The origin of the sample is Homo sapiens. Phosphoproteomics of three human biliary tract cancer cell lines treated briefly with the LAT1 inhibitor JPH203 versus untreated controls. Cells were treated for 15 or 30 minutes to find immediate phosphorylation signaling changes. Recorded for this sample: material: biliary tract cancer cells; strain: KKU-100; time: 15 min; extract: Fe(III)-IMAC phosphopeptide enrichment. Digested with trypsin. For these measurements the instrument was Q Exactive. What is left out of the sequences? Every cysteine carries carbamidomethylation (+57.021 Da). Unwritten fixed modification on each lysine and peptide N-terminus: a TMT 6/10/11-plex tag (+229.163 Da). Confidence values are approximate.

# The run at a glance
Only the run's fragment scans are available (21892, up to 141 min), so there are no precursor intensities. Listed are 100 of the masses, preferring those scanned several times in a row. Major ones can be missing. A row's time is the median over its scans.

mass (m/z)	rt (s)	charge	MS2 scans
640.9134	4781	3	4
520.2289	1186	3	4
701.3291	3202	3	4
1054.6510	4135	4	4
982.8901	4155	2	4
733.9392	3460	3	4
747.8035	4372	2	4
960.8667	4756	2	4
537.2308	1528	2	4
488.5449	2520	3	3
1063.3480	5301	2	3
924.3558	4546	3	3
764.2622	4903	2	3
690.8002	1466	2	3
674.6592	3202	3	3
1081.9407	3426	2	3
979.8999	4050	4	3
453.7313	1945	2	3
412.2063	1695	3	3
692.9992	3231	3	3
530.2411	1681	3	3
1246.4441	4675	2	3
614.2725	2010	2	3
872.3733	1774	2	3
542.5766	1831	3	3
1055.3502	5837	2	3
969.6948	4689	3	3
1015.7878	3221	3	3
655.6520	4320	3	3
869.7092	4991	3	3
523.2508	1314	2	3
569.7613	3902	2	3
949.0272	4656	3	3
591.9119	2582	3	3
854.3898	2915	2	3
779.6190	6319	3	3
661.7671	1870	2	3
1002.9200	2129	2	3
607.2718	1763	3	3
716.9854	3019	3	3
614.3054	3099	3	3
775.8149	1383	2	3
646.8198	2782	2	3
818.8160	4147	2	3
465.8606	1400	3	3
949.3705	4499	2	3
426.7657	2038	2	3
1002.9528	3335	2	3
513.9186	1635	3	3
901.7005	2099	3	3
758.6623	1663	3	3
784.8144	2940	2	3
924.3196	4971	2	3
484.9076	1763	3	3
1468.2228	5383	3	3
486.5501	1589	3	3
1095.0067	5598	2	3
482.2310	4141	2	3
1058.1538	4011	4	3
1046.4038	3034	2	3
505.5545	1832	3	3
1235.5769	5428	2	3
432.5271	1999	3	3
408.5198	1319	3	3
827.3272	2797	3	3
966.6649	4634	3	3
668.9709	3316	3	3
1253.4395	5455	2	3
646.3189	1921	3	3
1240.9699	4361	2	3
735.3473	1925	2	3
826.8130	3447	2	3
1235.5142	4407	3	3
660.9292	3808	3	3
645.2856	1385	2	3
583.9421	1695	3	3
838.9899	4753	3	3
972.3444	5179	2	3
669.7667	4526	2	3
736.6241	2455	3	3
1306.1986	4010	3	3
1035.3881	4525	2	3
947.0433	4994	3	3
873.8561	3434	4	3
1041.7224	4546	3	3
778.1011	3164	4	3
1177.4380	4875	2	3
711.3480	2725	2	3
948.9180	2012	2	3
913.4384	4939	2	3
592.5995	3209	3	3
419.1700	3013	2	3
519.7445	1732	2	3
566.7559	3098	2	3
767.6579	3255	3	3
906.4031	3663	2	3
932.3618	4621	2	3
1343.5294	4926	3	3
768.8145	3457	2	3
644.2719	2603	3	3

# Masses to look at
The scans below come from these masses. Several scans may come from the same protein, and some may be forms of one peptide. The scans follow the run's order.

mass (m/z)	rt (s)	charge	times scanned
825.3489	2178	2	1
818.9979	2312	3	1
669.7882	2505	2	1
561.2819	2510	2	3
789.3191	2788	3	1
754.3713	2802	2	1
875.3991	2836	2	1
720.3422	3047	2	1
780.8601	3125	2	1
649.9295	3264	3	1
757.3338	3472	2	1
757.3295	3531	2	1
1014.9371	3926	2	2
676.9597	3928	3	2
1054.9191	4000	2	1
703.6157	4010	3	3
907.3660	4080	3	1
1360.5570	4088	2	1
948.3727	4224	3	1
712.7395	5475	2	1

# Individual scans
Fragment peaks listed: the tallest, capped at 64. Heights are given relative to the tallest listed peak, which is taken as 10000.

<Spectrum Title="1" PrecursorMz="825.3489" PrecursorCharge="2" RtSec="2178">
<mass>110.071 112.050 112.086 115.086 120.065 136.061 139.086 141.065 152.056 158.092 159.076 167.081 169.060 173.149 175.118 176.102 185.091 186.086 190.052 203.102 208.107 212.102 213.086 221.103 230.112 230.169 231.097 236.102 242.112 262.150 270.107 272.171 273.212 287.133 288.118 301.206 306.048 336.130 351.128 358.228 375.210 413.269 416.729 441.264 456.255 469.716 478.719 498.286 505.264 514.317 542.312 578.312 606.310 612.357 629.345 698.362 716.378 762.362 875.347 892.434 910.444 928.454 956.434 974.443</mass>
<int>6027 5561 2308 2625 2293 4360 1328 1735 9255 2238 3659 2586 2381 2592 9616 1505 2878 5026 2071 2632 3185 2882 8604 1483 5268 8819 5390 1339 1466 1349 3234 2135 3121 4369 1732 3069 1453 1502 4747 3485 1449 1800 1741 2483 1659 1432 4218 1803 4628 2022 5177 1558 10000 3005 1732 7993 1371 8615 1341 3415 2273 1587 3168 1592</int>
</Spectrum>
Top candidate: AGM[Oxidation]TSS[Phospho]PDATTGQT
Match probability: 45%
Runners-up: AGM[Oxidation]TS[Phospho]SPDATTGQT (15%)
Source protein: Zinc finger protein 148 (ZNF148, Q9UQR1), if the peptide is right
Interpreted peaks (first sequence): 120.065 y1, 230.112 y2-H2O, 230.169 tag ion, 231.097 y2-NH3, 273.212 a1, 287.133 y3-H2O, 288.118 y3-NH3, 301.206 b1, 358.228 b2, 441.264 b3-CH4SO, 505.264 b3, 542.312 b4-CH4SO, 578.312 a4, 606.310 b4, 629.345 b5-CH4SO, 762.362 b6-H3PO4, 974.443 b8-H3PO4

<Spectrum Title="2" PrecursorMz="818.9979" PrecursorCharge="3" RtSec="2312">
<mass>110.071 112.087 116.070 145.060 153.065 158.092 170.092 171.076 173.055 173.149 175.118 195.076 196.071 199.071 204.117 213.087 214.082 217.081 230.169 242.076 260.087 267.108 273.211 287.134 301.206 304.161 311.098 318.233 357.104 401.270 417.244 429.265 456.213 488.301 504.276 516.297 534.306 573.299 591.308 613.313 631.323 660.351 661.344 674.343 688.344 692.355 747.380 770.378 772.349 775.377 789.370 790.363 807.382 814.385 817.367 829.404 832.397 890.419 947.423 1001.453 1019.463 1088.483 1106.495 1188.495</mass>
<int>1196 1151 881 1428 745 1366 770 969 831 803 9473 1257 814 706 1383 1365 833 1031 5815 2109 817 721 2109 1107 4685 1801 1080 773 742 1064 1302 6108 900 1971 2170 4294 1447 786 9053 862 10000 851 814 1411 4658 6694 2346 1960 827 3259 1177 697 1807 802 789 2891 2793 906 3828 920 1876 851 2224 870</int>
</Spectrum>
Top candidate: AQSN[Deamidated]GS[Phospho]GNGSDSEM[Oxidation]DTSSLER
Match probability: 90%
Source protein: Rho GTPase-activating protein 35 (ARHGAP35, Q9NRY4)
Interpreted peaks: 112.087 imm(R-NH3), 145.060 int(GS), 158.092 y1-NH3, 173.055 int(N[Deamidated]G), 175.118 y1, 199.071 int(SE-H2O), 217.081 int(SE), 230.169 tag ion, 242.076 int(SN[Deamidated]G-H2O), 260.087 int(SN[Deamidated]G), 273.211 a1, 287.134 y2-NH3, 301.206 b1, 304.161 y2, 401.270 a2, 417.244 y3, 429.265 b2, 488.301 a3, 504.276 y4, 516.297 b3, 573.299 y5-H2O, 591.308 y5, 613.313 b4-H2O, 631.323 b4, 660.351 a5, 674.343 y6-H2O, 688.344 b5, 692.355 y6, 789.370 y7-H2O, 790.363 y7-NH3, 807.382 y7, 814.385 b7-H3PO4, 890.419 y8-CH4SO, 1019.463 y9-CH4SO, 1106.495 y10-CH4SO

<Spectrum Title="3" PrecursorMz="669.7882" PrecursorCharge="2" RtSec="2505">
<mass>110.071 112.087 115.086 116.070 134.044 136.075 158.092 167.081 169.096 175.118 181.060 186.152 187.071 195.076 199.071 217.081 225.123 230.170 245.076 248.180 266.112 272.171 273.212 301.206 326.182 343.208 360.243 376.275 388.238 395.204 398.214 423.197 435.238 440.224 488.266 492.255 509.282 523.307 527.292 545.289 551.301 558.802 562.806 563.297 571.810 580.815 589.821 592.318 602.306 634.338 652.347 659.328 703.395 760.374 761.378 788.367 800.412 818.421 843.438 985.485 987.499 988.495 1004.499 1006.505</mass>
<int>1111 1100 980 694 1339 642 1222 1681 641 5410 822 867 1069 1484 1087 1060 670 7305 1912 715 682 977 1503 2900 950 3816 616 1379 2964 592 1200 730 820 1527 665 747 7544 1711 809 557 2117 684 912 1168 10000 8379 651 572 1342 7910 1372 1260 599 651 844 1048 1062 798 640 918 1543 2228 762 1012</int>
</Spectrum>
Top candidate: ASYT[Phospho]PS[Phospho]PAR
Match probability: 99%
Source protein: Splicing factor ESS-2 homolog (ESS2, Q96DF8)
Interpreted peaks: 112.087 imm(R-NH3), 136.075 imm(Y), 158.092 y1-NH3, 175.118 y1, 230.170 tag ion, 273.212 a1, 301.206 b1, 326.182 y3-NH3, 343.208 y3, 360.243 a2, 388.238 b2, 509.282 y5-H3PO4, 523.307 a3, 551.301 b3, 634.338 b4-H3PO4

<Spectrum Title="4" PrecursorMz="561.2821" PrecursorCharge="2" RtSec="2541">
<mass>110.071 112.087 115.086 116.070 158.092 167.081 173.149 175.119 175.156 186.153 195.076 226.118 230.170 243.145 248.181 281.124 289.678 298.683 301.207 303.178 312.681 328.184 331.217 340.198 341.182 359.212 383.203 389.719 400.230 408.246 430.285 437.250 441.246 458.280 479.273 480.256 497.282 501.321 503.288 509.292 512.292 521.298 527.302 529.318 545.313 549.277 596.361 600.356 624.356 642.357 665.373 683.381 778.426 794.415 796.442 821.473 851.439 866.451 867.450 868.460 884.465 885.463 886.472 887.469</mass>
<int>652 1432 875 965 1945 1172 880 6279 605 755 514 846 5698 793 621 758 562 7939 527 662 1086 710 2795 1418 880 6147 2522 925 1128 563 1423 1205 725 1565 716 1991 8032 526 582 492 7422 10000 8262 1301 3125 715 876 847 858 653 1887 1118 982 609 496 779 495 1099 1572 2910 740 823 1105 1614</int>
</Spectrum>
Top candidate: EVS[Phospho]PPGAR
Match probability: 99%
Source protein: Biorientation of chromosomes in cell division protein 1-like 1 (BOD1L1, Q8NFC6)
Interpreted peaks: 112.087 imm(R-NH3), 158.092 y1-NH3, 175.119 y1, 226.118 int(PGA), 230.170 tag ion, 303.178 y3, 331.217 a1, 359.212 b1, 383.203 y4-NH3, 400.230 y4, 430.285 a2, 458.280 b2, 480.256 y5-NH3, 497.282 y5, 512.292 precursor-H3PO4 2+, 527.302 b3-H3PO4, 624.356 b4-H3PO4, 665.373 y7-H3PO4, 778.426 b6-H3PO4

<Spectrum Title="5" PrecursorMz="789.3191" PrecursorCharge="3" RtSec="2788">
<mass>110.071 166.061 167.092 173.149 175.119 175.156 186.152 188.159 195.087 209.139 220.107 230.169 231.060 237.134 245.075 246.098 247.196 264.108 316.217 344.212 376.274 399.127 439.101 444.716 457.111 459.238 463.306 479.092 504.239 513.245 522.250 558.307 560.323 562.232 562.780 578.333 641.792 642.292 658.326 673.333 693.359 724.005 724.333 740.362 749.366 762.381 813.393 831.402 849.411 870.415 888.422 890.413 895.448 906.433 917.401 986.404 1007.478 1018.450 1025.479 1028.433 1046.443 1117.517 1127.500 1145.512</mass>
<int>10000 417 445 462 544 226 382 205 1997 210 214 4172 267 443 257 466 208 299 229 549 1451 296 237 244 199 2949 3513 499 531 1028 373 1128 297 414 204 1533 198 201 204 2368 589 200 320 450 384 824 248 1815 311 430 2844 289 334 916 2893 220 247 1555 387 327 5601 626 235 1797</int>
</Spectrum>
Top candidate: NDVDDEEVHGS[Phospho]S[Phospho]DDSK
Match probability: 99%
Source protein: Centromere protein C (CENPC, Q03188)
Interpreted peaks: 110.071 imm(H), 167.092 int(HG-CO), 195.087 int(HG), 209.139 int(VH-CO), 230.169 tag ion, 231.060 int(DD), 237.134 int(VH), 245.075 int(DE), 316.217 a1, 344.212 b1, 376.274 y1, 459.238 b2, 463.306 y2, 558.307 b3, 560.323 y3-H2O, 562.232 y8-H3PO4 2+, 578.333 y3, 641.792 b9 2+, 642.292 b9 2+ M+1, 673.333 b4, 693.359 y4, 762.381 y5-H3PO4, 917.401 b6, 986.404 y7-H3PO4, 1018.450 a7, 1028.433 b7-H2O, 1046.443 b7, 1117.517 a8, 1127.500 b8-H2O, 1145.512 b8

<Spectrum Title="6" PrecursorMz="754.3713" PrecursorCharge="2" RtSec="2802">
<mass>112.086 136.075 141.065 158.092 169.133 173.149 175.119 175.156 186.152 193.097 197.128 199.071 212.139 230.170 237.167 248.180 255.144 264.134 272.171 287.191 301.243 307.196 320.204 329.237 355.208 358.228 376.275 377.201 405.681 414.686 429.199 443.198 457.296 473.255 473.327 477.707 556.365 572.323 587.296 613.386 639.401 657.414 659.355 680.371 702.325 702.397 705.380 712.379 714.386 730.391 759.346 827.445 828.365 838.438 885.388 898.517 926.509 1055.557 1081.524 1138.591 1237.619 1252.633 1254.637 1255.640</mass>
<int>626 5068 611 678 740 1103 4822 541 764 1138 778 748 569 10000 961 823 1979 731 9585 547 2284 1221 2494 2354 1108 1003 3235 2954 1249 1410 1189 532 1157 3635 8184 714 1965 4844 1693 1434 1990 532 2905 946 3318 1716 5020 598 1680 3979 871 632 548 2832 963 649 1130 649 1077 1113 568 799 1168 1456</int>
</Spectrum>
Top candidate: VQDSAPVET[Phospho]PR
Match probability: 99%
Source protein: Heme oxygenase 1 (HMOX1, P09601)
Interpreted peaks: 112.086 imm(R-NH3), 158.092 y1-NH3, 175.119 y1, 230.170 tag ion, 255.144 y2-NH3, 272.171 y2, 301.243 a1, 329.237 b1, 355.208 y3-H3PO4, 457.296 b2, 572.323 b3, 659.355 b4, 680.371 y6-H3PO4, 702.397 a5, 705.380 precursor-H3PO4 2+, 712.379 b5-H2O, 730.391 b5, 827.445 b6, 838.438 y8-H3PO4, 898.517 a7, 926.509 b7, 1055.557 b8, 1081.524 y10-H3PO4, 1138.591 b9-H3PO4

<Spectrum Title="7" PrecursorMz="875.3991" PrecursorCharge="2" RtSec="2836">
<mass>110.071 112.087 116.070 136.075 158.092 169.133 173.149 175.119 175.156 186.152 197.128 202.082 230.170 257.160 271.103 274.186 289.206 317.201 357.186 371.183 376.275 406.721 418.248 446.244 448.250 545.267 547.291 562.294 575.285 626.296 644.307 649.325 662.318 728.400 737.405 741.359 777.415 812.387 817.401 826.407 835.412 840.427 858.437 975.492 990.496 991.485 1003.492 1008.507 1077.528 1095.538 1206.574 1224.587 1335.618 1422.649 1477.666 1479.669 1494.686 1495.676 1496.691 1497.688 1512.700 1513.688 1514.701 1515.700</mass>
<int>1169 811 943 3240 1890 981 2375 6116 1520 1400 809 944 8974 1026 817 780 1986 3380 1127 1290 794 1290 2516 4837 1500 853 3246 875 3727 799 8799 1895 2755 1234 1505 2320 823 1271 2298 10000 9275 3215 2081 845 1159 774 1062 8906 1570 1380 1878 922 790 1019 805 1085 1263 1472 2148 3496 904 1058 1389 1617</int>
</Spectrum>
Top candidate: SEES[Phospho]PVYSNSSVR
Match probability: 99%
Source protein: Centromere protein C (CENPC, Q03188)
Interpreted peaks: 112.087 imm(R-NH3), 136.075 imm(Y), 158.092 y1-NH3, 169.133 int(PV-CO), 175.119 y1, 197.128 int(PV), 202.082 int(SN), 230.170 tag ion, 257.160 y2-NH3, 274.186 y2, 289.206 a1, 317.201 b1, 418.248 a2, 446.244 b2, 448.250 y4, 545.267 y5-NH3, 547.291 a3, 562.294 y5, 575.285 b3, 644.307 b4-H3PO4, 649.325 y6, 741.359 b5-H3PO4, 812.387 y7, 826.407 precursor-H3PO4 2+, 840.427 b6-H3PO4, 990.496 y9-H2O, 991.485 y9-NH3, 1003.492 b7-H3PO4, 1008.507 y9, 1077.528 y10-H3PO4, 1206.574 y11-H3PO4, 1335.618 y12-H3PO4

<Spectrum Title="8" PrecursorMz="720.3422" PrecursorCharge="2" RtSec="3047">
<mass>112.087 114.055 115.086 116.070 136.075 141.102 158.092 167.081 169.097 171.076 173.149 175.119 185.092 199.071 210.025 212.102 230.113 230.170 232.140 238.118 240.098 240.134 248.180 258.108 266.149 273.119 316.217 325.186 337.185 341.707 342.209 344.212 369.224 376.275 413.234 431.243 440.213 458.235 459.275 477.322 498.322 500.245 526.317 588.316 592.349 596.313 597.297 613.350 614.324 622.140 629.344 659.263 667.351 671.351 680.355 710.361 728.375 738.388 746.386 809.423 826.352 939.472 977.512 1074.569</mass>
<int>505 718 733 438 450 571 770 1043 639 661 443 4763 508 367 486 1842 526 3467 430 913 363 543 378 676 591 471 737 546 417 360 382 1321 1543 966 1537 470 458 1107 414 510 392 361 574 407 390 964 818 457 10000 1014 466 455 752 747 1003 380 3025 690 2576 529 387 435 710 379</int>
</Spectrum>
Top candidate: NSLS[Phospho]DPNIDR
Match probability: 65%
Runners-up: NS[Phospho]LSDPNIDR (30%)
Source protein: Rho GTPase-activating protein 35 (ARHGAP35, Q9NRY4)
Interpreted peaks (first sequence): 112.087 imm(R-NH3), 158.092 y1-NH3, 175.119 y1, 212.102 int(PN), 230.170 tag ion, 273.119 y2-NH3, 316.217 a1, 325.186 int(PNI), 344.212 b1, 413.234 b2-H2O, 431.243 b2, 440.213 int(DPNI), 500.245 y4-NH3, 526.317 b3-H2O, 596.313 y5-H2O, 597.297 y5-NH3, 613.350 b4-H3PO4, 614.324 y5, 671.351 precursor-H3PO4 2+, 728.375 b5-H3PO4, 826.352 b5, 939.472 b7-H3PO4

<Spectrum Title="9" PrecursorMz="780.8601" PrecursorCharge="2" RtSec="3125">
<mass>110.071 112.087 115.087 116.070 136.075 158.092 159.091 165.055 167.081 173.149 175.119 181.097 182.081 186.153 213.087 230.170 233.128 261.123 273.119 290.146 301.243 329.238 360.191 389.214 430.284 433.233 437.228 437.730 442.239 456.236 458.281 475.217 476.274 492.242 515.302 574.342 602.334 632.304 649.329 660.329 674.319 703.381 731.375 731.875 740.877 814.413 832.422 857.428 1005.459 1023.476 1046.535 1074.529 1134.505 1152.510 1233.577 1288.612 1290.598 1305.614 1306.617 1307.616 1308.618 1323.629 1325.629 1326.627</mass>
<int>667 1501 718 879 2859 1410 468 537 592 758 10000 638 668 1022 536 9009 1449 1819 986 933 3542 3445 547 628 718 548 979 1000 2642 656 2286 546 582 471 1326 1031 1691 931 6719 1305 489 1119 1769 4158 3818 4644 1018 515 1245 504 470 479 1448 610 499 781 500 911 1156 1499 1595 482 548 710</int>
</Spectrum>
Top candidate: VEGSET[Phospho]PYVDR
Match probability: 99%
Source protein: Splicing factor ESS-2 homolog (ESS2, Q96DF8)
Interpreted peaks: 112.087 imm(R-NH3), 136.075 imm(Y), 158.092 y1-NH3, 175.119 y1, 230.170 tag ion, 233.128 int(PY-CO), 261.123 int(PY), 273.119 y2-NH3, 290.146 y2, 301.243 a1, 329.238 b1, 360.191 int(PYV), 389.214 y3, 430.284 a2, 458.281 b2, 475.217 int(PYVD), 515.302 b3, 574.342 a4, 602.334 b4, 632.304 y5-NH3, 649.329 y5, 703.381 a5, 731.375 b5, 731.875 precursor-H3PO4 2+, 814.413 b6-H3PO4, 1005.459 y9-H3PO4, 1074.529 b8-H3PO4, 1134.505 y10-H3PO4, 1288.612 b10-H3PO4

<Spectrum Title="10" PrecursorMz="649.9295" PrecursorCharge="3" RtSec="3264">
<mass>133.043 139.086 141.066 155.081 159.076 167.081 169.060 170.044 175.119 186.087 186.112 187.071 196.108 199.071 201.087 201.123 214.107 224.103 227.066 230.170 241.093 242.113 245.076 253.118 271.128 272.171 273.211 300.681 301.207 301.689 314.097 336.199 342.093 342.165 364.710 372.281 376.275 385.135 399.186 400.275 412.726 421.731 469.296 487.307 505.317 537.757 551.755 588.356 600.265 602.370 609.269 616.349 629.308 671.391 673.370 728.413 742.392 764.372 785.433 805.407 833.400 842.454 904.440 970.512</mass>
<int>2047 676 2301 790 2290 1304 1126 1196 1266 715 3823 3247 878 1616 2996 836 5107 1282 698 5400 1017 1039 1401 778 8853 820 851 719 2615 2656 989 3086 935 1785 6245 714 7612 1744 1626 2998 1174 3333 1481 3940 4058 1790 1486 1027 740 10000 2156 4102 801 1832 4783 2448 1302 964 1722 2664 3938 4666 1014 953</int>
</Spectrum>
Top candidate: AVSEGCAS[Phospho]EDEVEGEA
Match probability: 90%
Source protein: TBC1 domain family member 2A (TBC1D2, Q9BYX2)
Interpreted peaks: 133.043 imm(C(cam)), 201.087 y2-H2O, 230.170 tag ion, 273.211 a1, 301.207 b1, 372.281 a2, 400.275 b2, 469.296 b3-H2O, 487.307 b3, 588.356 a4, 616.349 b4, 673.370 b5, 805.407 a6, 833.400 b6, 904.440 b7

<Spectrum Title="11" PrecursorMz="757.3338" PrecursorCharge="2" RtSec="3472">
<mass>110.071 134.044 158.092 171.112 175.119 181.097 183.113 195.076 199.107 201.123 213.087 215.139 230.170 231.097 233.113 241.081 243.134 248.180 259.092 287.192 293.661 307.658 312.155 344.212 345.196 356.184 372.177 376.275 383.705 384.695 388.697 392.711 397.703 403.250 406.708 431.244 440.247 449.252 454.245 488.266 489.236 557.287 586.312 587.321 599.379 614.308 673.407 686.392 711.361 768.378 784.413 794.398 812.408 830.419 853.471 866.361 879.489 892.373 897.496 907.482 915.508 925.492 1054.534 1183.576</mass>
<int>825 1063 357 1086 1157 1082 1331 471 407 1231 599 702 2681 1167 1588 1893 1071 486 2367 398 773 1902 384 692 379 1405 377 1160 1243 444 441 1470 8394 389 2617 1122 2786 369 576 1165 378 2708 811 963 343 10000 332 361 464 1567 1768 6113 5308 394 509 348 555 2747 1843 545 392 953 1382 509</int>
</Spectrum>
Top candidate: GGSGS[Phospho]GPTIEEVD
Match probability: 99%
Source protein: Heat shock 70 kDa protein 1A (HSPA1A, P0DMV8)
Interpreted peaks: 134.044 y1, 230.170 tag ion, 233.113 y2, 287.192 b1, 344.212 b2, 372.177 int(IEE), 403.250 a3, 431.244 b3, 488.266 b4, 557.287 b5-H3PO4, 614.308 b6-H3PO4, 711.361 b7-H3PO4, 812.408 b8-H3PO4, 892.373 b8-H2O, 925.492 b9-H3PO4, 1054.534 b10-H3PO4, 1183.576 b11-H3PO4

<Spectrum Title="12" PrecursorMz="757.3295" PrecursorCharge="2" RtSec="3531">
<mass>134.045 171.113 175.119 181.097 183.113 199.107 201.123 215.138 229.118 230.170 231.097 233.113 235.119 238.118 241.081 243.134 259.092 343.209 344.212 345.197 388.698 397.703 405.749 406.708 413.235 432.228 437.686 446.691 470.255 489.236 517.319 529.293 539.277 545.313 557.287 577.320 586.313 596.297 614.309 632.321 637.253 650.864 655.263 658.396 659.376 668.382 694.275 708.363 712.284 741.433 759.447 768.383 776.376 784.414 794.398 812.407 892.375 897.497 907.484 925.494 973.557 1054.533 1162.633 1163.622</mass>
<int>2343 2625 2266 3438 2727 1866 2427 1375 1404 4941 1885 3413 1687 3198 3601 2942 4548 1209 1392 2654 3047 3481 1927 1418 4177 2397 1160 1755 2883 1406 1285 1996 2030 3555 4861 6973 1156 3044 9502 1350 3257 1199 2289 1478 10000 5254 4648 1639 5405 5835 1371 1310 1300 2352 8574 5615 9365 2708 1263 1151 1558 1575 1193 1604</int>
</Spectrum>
Same precursor as scan 11. A modification may sit on another residue here, which would move the fragments between the two sites. Recurring here: scan 11's b2, y1 and y2.
Top candidate: GGS[Phospho]GSGPTIEEVD
Match probability: 90%
Source protein: Heat shock 70 kDa protein 1A (HSPA1A, P0DMV8)
Interpreted peaks: 134.045 y1, 230.170 tag ion, 233.113 y2, 344.212 b2, 413.235 b3-H3PO4, 470.255 b4-H3PO4, 557.287 b5-H3PO4, 614.309 b6-H3PO4, 637.253 b5-H2O, 655.263 b5, 694.275 b6-H2O, 712.284 b6, 812.407 b8-H3PO4, 892.375 b8-H2O, 925.494 b9-H3PO4, 1054.533 b10-H3PO4

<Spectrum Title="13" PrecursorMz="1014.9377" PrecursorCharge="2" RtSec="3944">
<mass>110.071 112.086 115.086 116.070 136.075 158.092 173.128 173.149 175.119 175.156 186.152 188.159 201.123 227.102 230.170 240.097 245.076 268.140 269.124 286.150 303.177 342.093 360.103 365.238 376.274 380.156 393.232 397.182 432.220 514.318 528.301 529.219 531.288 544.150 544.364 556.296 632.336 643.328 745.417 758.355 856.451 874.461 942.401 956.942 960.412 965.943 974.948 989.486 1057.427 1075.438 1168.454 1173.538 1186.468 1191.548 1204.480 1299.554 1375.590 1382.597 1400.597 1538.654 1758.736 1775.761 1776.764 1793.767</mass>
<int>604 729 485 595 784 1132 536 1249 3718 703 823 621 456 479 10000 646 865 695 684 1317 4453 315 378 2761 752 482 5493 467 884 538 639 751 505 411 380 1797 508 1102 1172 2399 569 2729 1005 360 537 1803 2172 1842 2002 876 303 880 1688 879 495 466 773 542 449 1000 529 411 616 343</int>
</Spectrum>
Top candidate: YYSDS[Phospho]DDELTVEQR
Match probability: 99%
Source protein: Biorientation of chromosomes in cell division protein 1-like 1 (BOD1L1, Q8NFC6)
Interpreted peaks: 112.086 imm(R-NH3), 136.075 imm(Y), 158.092 y1-NH3, 173.128 int(TV-CO), 175.119 y1, 201.123 int(TV), 230.170 tag ion, 245.076 int(DE), 286.150 y2-NH3, 303.177 y2, 342.093 int(DDE-H2O), 360.103 int(DDE), 365.238 a1, 393.232 b1, 432.220 y3, 528.301 a2, 531.288 y4, 556.296 b2, 632.336 y5, 643.328 b3, 745.417 y6, 758.355 b4, 856.451 y7-H2O, 874.461 y7, 942.401 b6-H3PO4, 965.943 precursor-H3PO4 2+, 989.486 y8, 1057.427 b7-H3PO4, 1173.538 y10-H3PO4, 1186.468 b8-H3PO4, 1299.554 b9-H3PO4, 1375.590 y12-H3PO4, 1400.597 b10-H3PO4, 1538.654 y13-H3PO4

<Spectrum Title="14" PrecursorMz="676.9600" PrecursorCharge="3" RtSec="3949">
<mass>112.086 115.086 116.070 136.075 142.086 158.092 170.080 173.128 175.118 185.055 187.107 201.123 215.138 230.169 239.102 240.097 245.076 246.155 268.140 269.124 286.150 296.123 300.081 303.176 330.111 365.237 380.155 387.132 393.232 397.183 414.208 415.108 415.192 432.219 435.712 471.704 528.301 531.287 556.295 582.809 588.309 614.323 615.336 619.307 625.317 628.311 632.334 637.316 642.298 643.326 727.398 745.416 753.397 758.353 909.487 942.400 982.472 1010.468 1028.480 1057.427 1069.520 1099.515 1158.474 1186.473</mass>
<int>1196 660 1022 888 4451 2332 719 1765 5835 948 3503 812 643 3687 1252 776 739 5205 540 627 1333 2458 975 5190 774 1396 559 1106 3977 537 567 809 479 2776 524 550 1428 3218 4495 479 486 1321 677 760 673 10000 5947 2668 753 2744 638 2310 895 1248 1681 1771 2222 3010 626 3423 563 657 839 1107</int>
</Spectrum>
The same neutral mass as scan 13, in a different charge state and at about the same time. The peaks in common include that scan's b3, b4, y1, y2, y3, y4, y5 and y6.
Top candidate: YYSDS[Phospho]DDELTVEQR
Match probability: 99%
Source protein: Biorientation of chromosomes in cell division protein 1-like 1 (BOD1L1, Q8NFC6)
Interpreted peaks: 112.086 imm(R-NH3), 136.075 imm(Y), 158.092 y1-NH3, 173.128 int(TV-CO), 175.118 y1, 201.123 int(TV), 215.138 int(LT), 230.169 tag ion, 245.076 int(DE), 286.150 y2-NH3, 303.176 y2, 365.237 a1, 393.232 b1, 414.208 y3-H2O, 415.192 y3-NH3, 432.219 y3, 528.301 a2, 531.287 y4, 556.295 b2, 614.323 y5-H2O, 615.336 a3, 625.317 b3-H2O, 632.334 y5, 643.326 b3, 745.416 y6, 758.353 b4, 942.400 b6-H3PO4, 1057.427 b7-H3PO4, 1186.473 b8-H3PO4

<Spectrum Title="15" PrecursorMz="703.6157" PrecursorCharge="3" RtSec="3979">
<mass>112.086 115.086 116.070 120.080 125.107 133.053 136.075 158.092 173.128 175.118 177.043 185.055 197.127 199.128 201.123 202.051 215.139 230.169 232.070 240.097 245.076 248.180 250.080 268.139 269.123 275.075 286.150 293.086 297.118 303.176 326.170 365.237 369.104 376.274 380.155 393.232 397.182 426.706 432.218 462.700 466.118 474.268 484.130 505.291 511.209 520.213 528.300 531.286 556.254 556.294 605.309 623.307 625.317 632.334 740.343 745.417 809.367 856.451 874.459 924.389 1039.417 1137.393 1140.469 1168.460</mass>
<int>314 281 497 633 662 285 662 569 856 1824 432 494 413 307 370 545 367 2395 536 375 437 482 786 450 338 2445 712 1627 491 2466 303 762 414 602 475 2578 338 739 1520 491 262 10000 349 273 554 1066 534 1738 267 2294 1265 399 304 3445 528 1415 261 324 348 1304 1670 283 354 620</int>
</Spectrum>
Against scan 13, this peptide measures about 79.96 Da heavier. The peaks in common include scan 13's b2, y1, y2, y3, y4, y5, y6 and y7.
Top candidate: YYS[Phospho]DS[Phospho]DDELTVEQR
Match probability: 99%
Source protein: Biorientation of chromosomes in cell division protein 1-like 1 (BOD1L1, Q8NFC6)
Interpreted peaks: 112.086 imm(R-NH3), 136.075 imm(Y), 158.092 y1-NH3, 175.118 y1, 230.169 tag ion, 286.150 y2-NH3, 303.176 y2, 365.237 a1, 393.232 b1, 432.218 y3, 528.300 a2, 531.286 y4, 556.294 b2, 625.317 b3-H3PO4, 632.334 y5, 740.343 b4-H3PO4, 745.417 y6, 856.451 y7-H2O, 874.459 y7, 1137.393 b7-H3PO4

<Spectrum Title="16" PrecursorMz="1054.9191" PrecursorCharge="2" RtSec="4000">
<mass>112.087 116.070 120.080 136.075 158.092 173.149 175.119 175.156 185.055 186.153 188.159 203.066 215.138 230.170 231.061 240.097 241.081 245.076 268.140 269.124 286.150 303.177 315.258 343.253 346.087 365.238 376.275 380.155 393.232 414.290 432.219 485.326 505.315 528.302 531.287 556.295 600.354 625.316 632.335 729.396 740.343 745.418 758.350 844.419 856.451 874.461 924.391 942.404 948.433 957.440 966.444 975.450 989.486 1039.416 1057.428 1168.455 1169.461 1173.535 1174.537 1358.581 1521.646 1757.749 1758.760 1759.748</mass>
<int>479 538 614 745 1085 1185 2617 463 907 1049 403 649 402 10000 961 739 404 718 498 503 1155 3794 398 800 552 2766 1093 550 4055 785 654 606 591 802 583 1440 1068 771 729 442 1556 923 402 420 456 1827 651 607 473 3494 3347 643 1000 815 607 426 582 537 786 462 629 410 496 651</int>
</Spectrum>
The same neutral mass as scan 15, at another charge and at about the same time. Shared peaks include that scan's b2, y1, y2, y3, y4, y5, y6 and y7.
Top candidate: YYS[Phospho]DS[Phospho]DDELTVEQR
Match probability: 99%
Source protein: Biorientation of chromosomes in cell division protein 1-like 1 (BOD1L1, Q8NFC6)
Interpreted peaks: 112.087 imm(R-NH3), 136.075 imm(Y), 158.092 y1-NH3, 175.119 y1, 230.170 tag ion, 286.150 y2-NH3, 303.177 y2, 365.238 a1, 393.232 b1, 432.219 y3, 528.302 a2, 531.287 y4, 556.295 b2, 625.316 b3-H3PO4, 632.335 y5, 740.343 b4-H3PO4, 745.418 y6, 856.451 y7-H2O, 874.461 y7, 989.486 y8, 1173.535 y10-H3PO4

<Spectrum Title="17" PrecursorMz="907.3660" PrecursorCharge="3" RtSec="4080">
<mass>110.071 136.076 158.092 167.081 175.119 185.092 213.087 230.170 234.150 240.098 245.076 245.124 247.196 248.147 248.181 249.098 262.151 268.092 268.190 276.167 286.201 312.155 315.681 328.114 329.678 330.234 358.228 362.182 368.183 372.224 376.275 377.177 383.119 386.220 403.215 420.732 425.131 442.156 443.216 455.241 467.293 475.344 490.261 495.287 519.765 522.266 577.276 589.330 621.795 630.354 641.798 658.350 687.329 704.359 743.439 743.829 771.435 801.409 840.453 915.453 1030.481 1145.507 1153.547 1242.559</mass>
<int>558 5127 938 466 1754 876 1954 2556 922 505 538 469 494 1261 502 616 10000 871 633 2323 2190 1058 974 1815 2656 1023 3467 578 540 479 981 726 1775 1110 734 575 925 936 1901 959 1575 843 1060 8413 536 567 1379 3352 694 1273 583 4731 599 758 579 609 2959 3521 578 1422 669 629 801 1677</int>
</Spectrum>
Top candidate: QHYLS[Phospho]S[Phospho]EDEPDDNPDVLDSR
Match probability: 90%
Source protein: Biorientation of chromosomes in cell division protein 1-like 1 (BOD1L1, Q8NFC6)
Interpreted peaks: 110.071 imm(H), 136.076 imm(Y), 158.092 y1-NH3, 175.119 y1, 185.092 int(PD-CO), 213.087 int(PD), 230.170 tag ion, 245.076 int(ED), 245.124 y2-NH3, 248.147 b2 2+, 262.151 y2, 312.155 int(PDV), 328.114 int(PDD), 329.678 b3 2+, 330.234 a1, 358.228 b1, 377.177 y3, 386.220 b4 2+, 420.732 b5-H3PO4 2+, 442.156 int(PDDN), 443.216 int(DVLD), 467.293 a2, 490.261 y4, 495.287 b2, 589.330 y5, 630.354 a3, 658.350 b3, 687.329 y6-NH3, 704.359 y6, 743.439 a4, 771.435 b4, 801.409 y7, 840.453 b5-H3PO4, 915.453 y8, 1030.481 y9, 1145.507 y10, 1242.559 y11

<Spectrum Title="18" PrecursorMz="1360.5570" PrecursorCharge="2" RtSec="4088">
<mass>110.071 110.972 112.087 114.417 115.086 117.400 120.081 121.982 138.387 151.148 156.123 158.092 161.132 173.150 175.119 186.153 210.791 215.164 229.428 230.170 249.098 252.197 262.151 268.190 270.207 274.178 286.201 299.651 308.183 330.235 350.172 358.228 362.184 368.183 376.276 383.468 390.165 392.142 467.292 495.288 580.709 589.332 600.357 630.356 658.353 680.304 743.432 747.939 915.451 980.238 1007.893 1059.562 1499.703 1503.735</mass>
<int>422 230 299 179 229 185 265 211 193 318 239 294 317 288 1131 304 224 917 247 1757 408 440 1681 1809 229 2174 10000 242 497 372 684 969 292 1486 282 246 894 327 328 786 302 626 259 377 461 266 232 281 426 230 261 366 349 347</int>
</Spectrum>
Same neutral mass as scan 17, in a different charge state and at about the same time. Shared peaks include scan 17's b1, b2, b3, y1, y2, y5 and y8.
Top candidate: QHYLS[Phospho]S[Phospho]EDEPDDNPDVLDSR
Match probability: 85%
Source protein: Biorientation of chromosomes in cell division protein 1-like 1 (BOD1L1, Q8NFC6)
Interpreted peaks: 110.071 imm(H), 112.087 imm(R-NH3), 158.092 y1-NH3, 175.119 y1, 230.170 tag ion, 262.151 y2, 330.235 a1, 358.228 b1, 467.292 a2, 495.288 b2, 589.332 y5, 630.356 a3, 658.353 b3, 915.451 y8

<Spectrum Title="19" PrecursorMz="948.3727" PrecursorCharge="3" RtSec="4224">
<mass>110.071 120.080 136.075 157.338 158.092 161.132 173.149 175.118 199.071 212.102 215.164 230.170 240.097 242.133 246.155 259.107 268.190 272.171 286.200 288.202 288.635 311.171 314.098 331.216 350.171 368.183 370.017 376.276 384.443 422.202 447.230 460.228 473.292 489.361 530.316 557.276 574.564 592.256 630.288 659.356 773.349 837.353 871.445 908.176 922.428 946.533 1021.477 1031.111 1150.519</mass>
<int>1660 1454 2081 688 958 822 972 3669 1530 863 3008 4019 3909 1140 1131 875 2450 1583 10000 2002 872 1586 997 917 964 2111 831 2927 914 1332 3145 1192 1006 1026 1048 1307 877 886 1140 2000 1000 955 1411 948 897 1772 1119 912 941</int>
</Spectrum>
Top candidate: unidentified

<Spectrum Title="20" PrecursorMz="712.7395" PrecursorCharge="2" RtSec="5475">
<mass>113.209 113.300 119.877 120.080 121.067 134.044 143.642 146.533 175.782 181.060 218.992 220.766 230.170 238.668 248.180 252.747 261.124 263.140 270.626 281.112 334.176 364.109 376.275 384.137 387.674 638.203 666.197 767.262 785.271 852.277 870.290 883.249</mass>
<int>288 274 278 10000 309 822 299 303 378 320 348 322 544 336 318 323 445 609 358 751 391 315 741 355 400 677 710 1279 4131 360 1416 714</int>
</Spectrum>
Top candidate: not identified

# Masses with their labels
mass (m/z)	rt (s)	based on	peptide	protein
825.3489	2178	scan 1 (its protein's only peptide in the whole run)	AGM[Oxidation]TSS[Phospho]PDATTGQT (only a guess)	ZNF148, if the peptide is right (rests on one peptide)
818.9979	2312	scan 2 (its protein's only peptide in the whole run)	AQSN[Deamidated]GS[Phospho]GNGSDSEM[Oxidation]DTSSLER	ARHGAP35 (rests on one peptide)
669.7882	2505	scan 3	ASYT[Phospho]PS[Phospho]PAR	ESS2
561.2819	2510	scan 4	EVS[Phospho]PPGAR	BOD1L1
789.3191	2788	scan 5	NDVDDEEVHGS[Phospho]S[Phospho]DDSK	CENPC
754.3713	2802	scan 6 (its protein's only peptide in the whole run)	VQDSAPVET[Phospho]PR	HMOX1 (rests on one peptide)
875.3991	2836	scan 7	SEES[Phospho]PVYSNSSVR	CENPC
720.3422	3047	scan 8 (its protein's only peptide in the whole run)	NSLS[Phospho]DPNIDR (site uncertain)	ARHGAP35 (rests on one peptide)
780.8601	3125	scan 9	VEGSET[Phospho]PYVDR	ESS2
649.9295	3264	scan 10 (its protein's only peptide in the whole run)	AVSEGCAS[Phospho]EDEVEGEA	TBC1D2 (rests on one peptide)
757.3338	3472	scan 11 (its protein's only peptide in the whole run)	GGSGS[Phospho]GPTIEEVD	HSPA1A (rests on one peptide)
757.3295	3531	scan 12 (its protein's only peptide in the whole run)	GGS[Phospho]GSGPTIEEVD	HSPA1A (rests on one peptide)
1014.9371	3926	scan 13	YYSDS[Phospho]DDELTVEQR	BOD1L1
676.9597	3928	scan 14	YYSDS[Phospho]DDELTVEQR	BOD1L1
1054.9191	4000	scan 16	YYS[Phospho]DS[Phospho]DDELTVEQR	BOD1L1
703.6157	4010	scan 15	YYS[Phospho]DS[Phospho]DDELTVEQR	BOD1L1
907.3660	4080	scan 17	QHYLS[Phospho]S[Phospho]EDEPDDNPDVLDSR	BOD1L1
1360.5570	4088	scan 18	QHYLS[Phospho]S[Phospho]EDEPDDNPDVLDSR	BOD1L1
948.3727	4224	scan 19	not assigned	-
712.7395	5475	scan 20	not assigned	-

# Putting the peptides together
- Scans 2 and 8: 2 peptides of Rho GTPase-activating protein 35 (ARHGAP35, Q9NRY4). These scans cover residues 588-597 and 1125-1145 of its 1499 residues.
- Scans 3 and 9: 2 peptides of Splicing factor ESS-2 homolog (ESS2, Q96DF8). These scans cover residues 328-338 and 416-424 of its 476 residues.
- Scans 4, 13, 14, 15, 16, 17 and 18: 3 peptides of Biorientation of chromosomes in cell division protein 1-like 1 (BOD1L1, Q8NFC6). These scans cover residues 480-493, 2775-2794 and 3027-3034 of its 3051 residues.
- Scans 5 and 7: 2 peptides of Centromere protein C (CENPC, Q03188). These scans cover residues 535-547 and 699-714 of its 943 residues.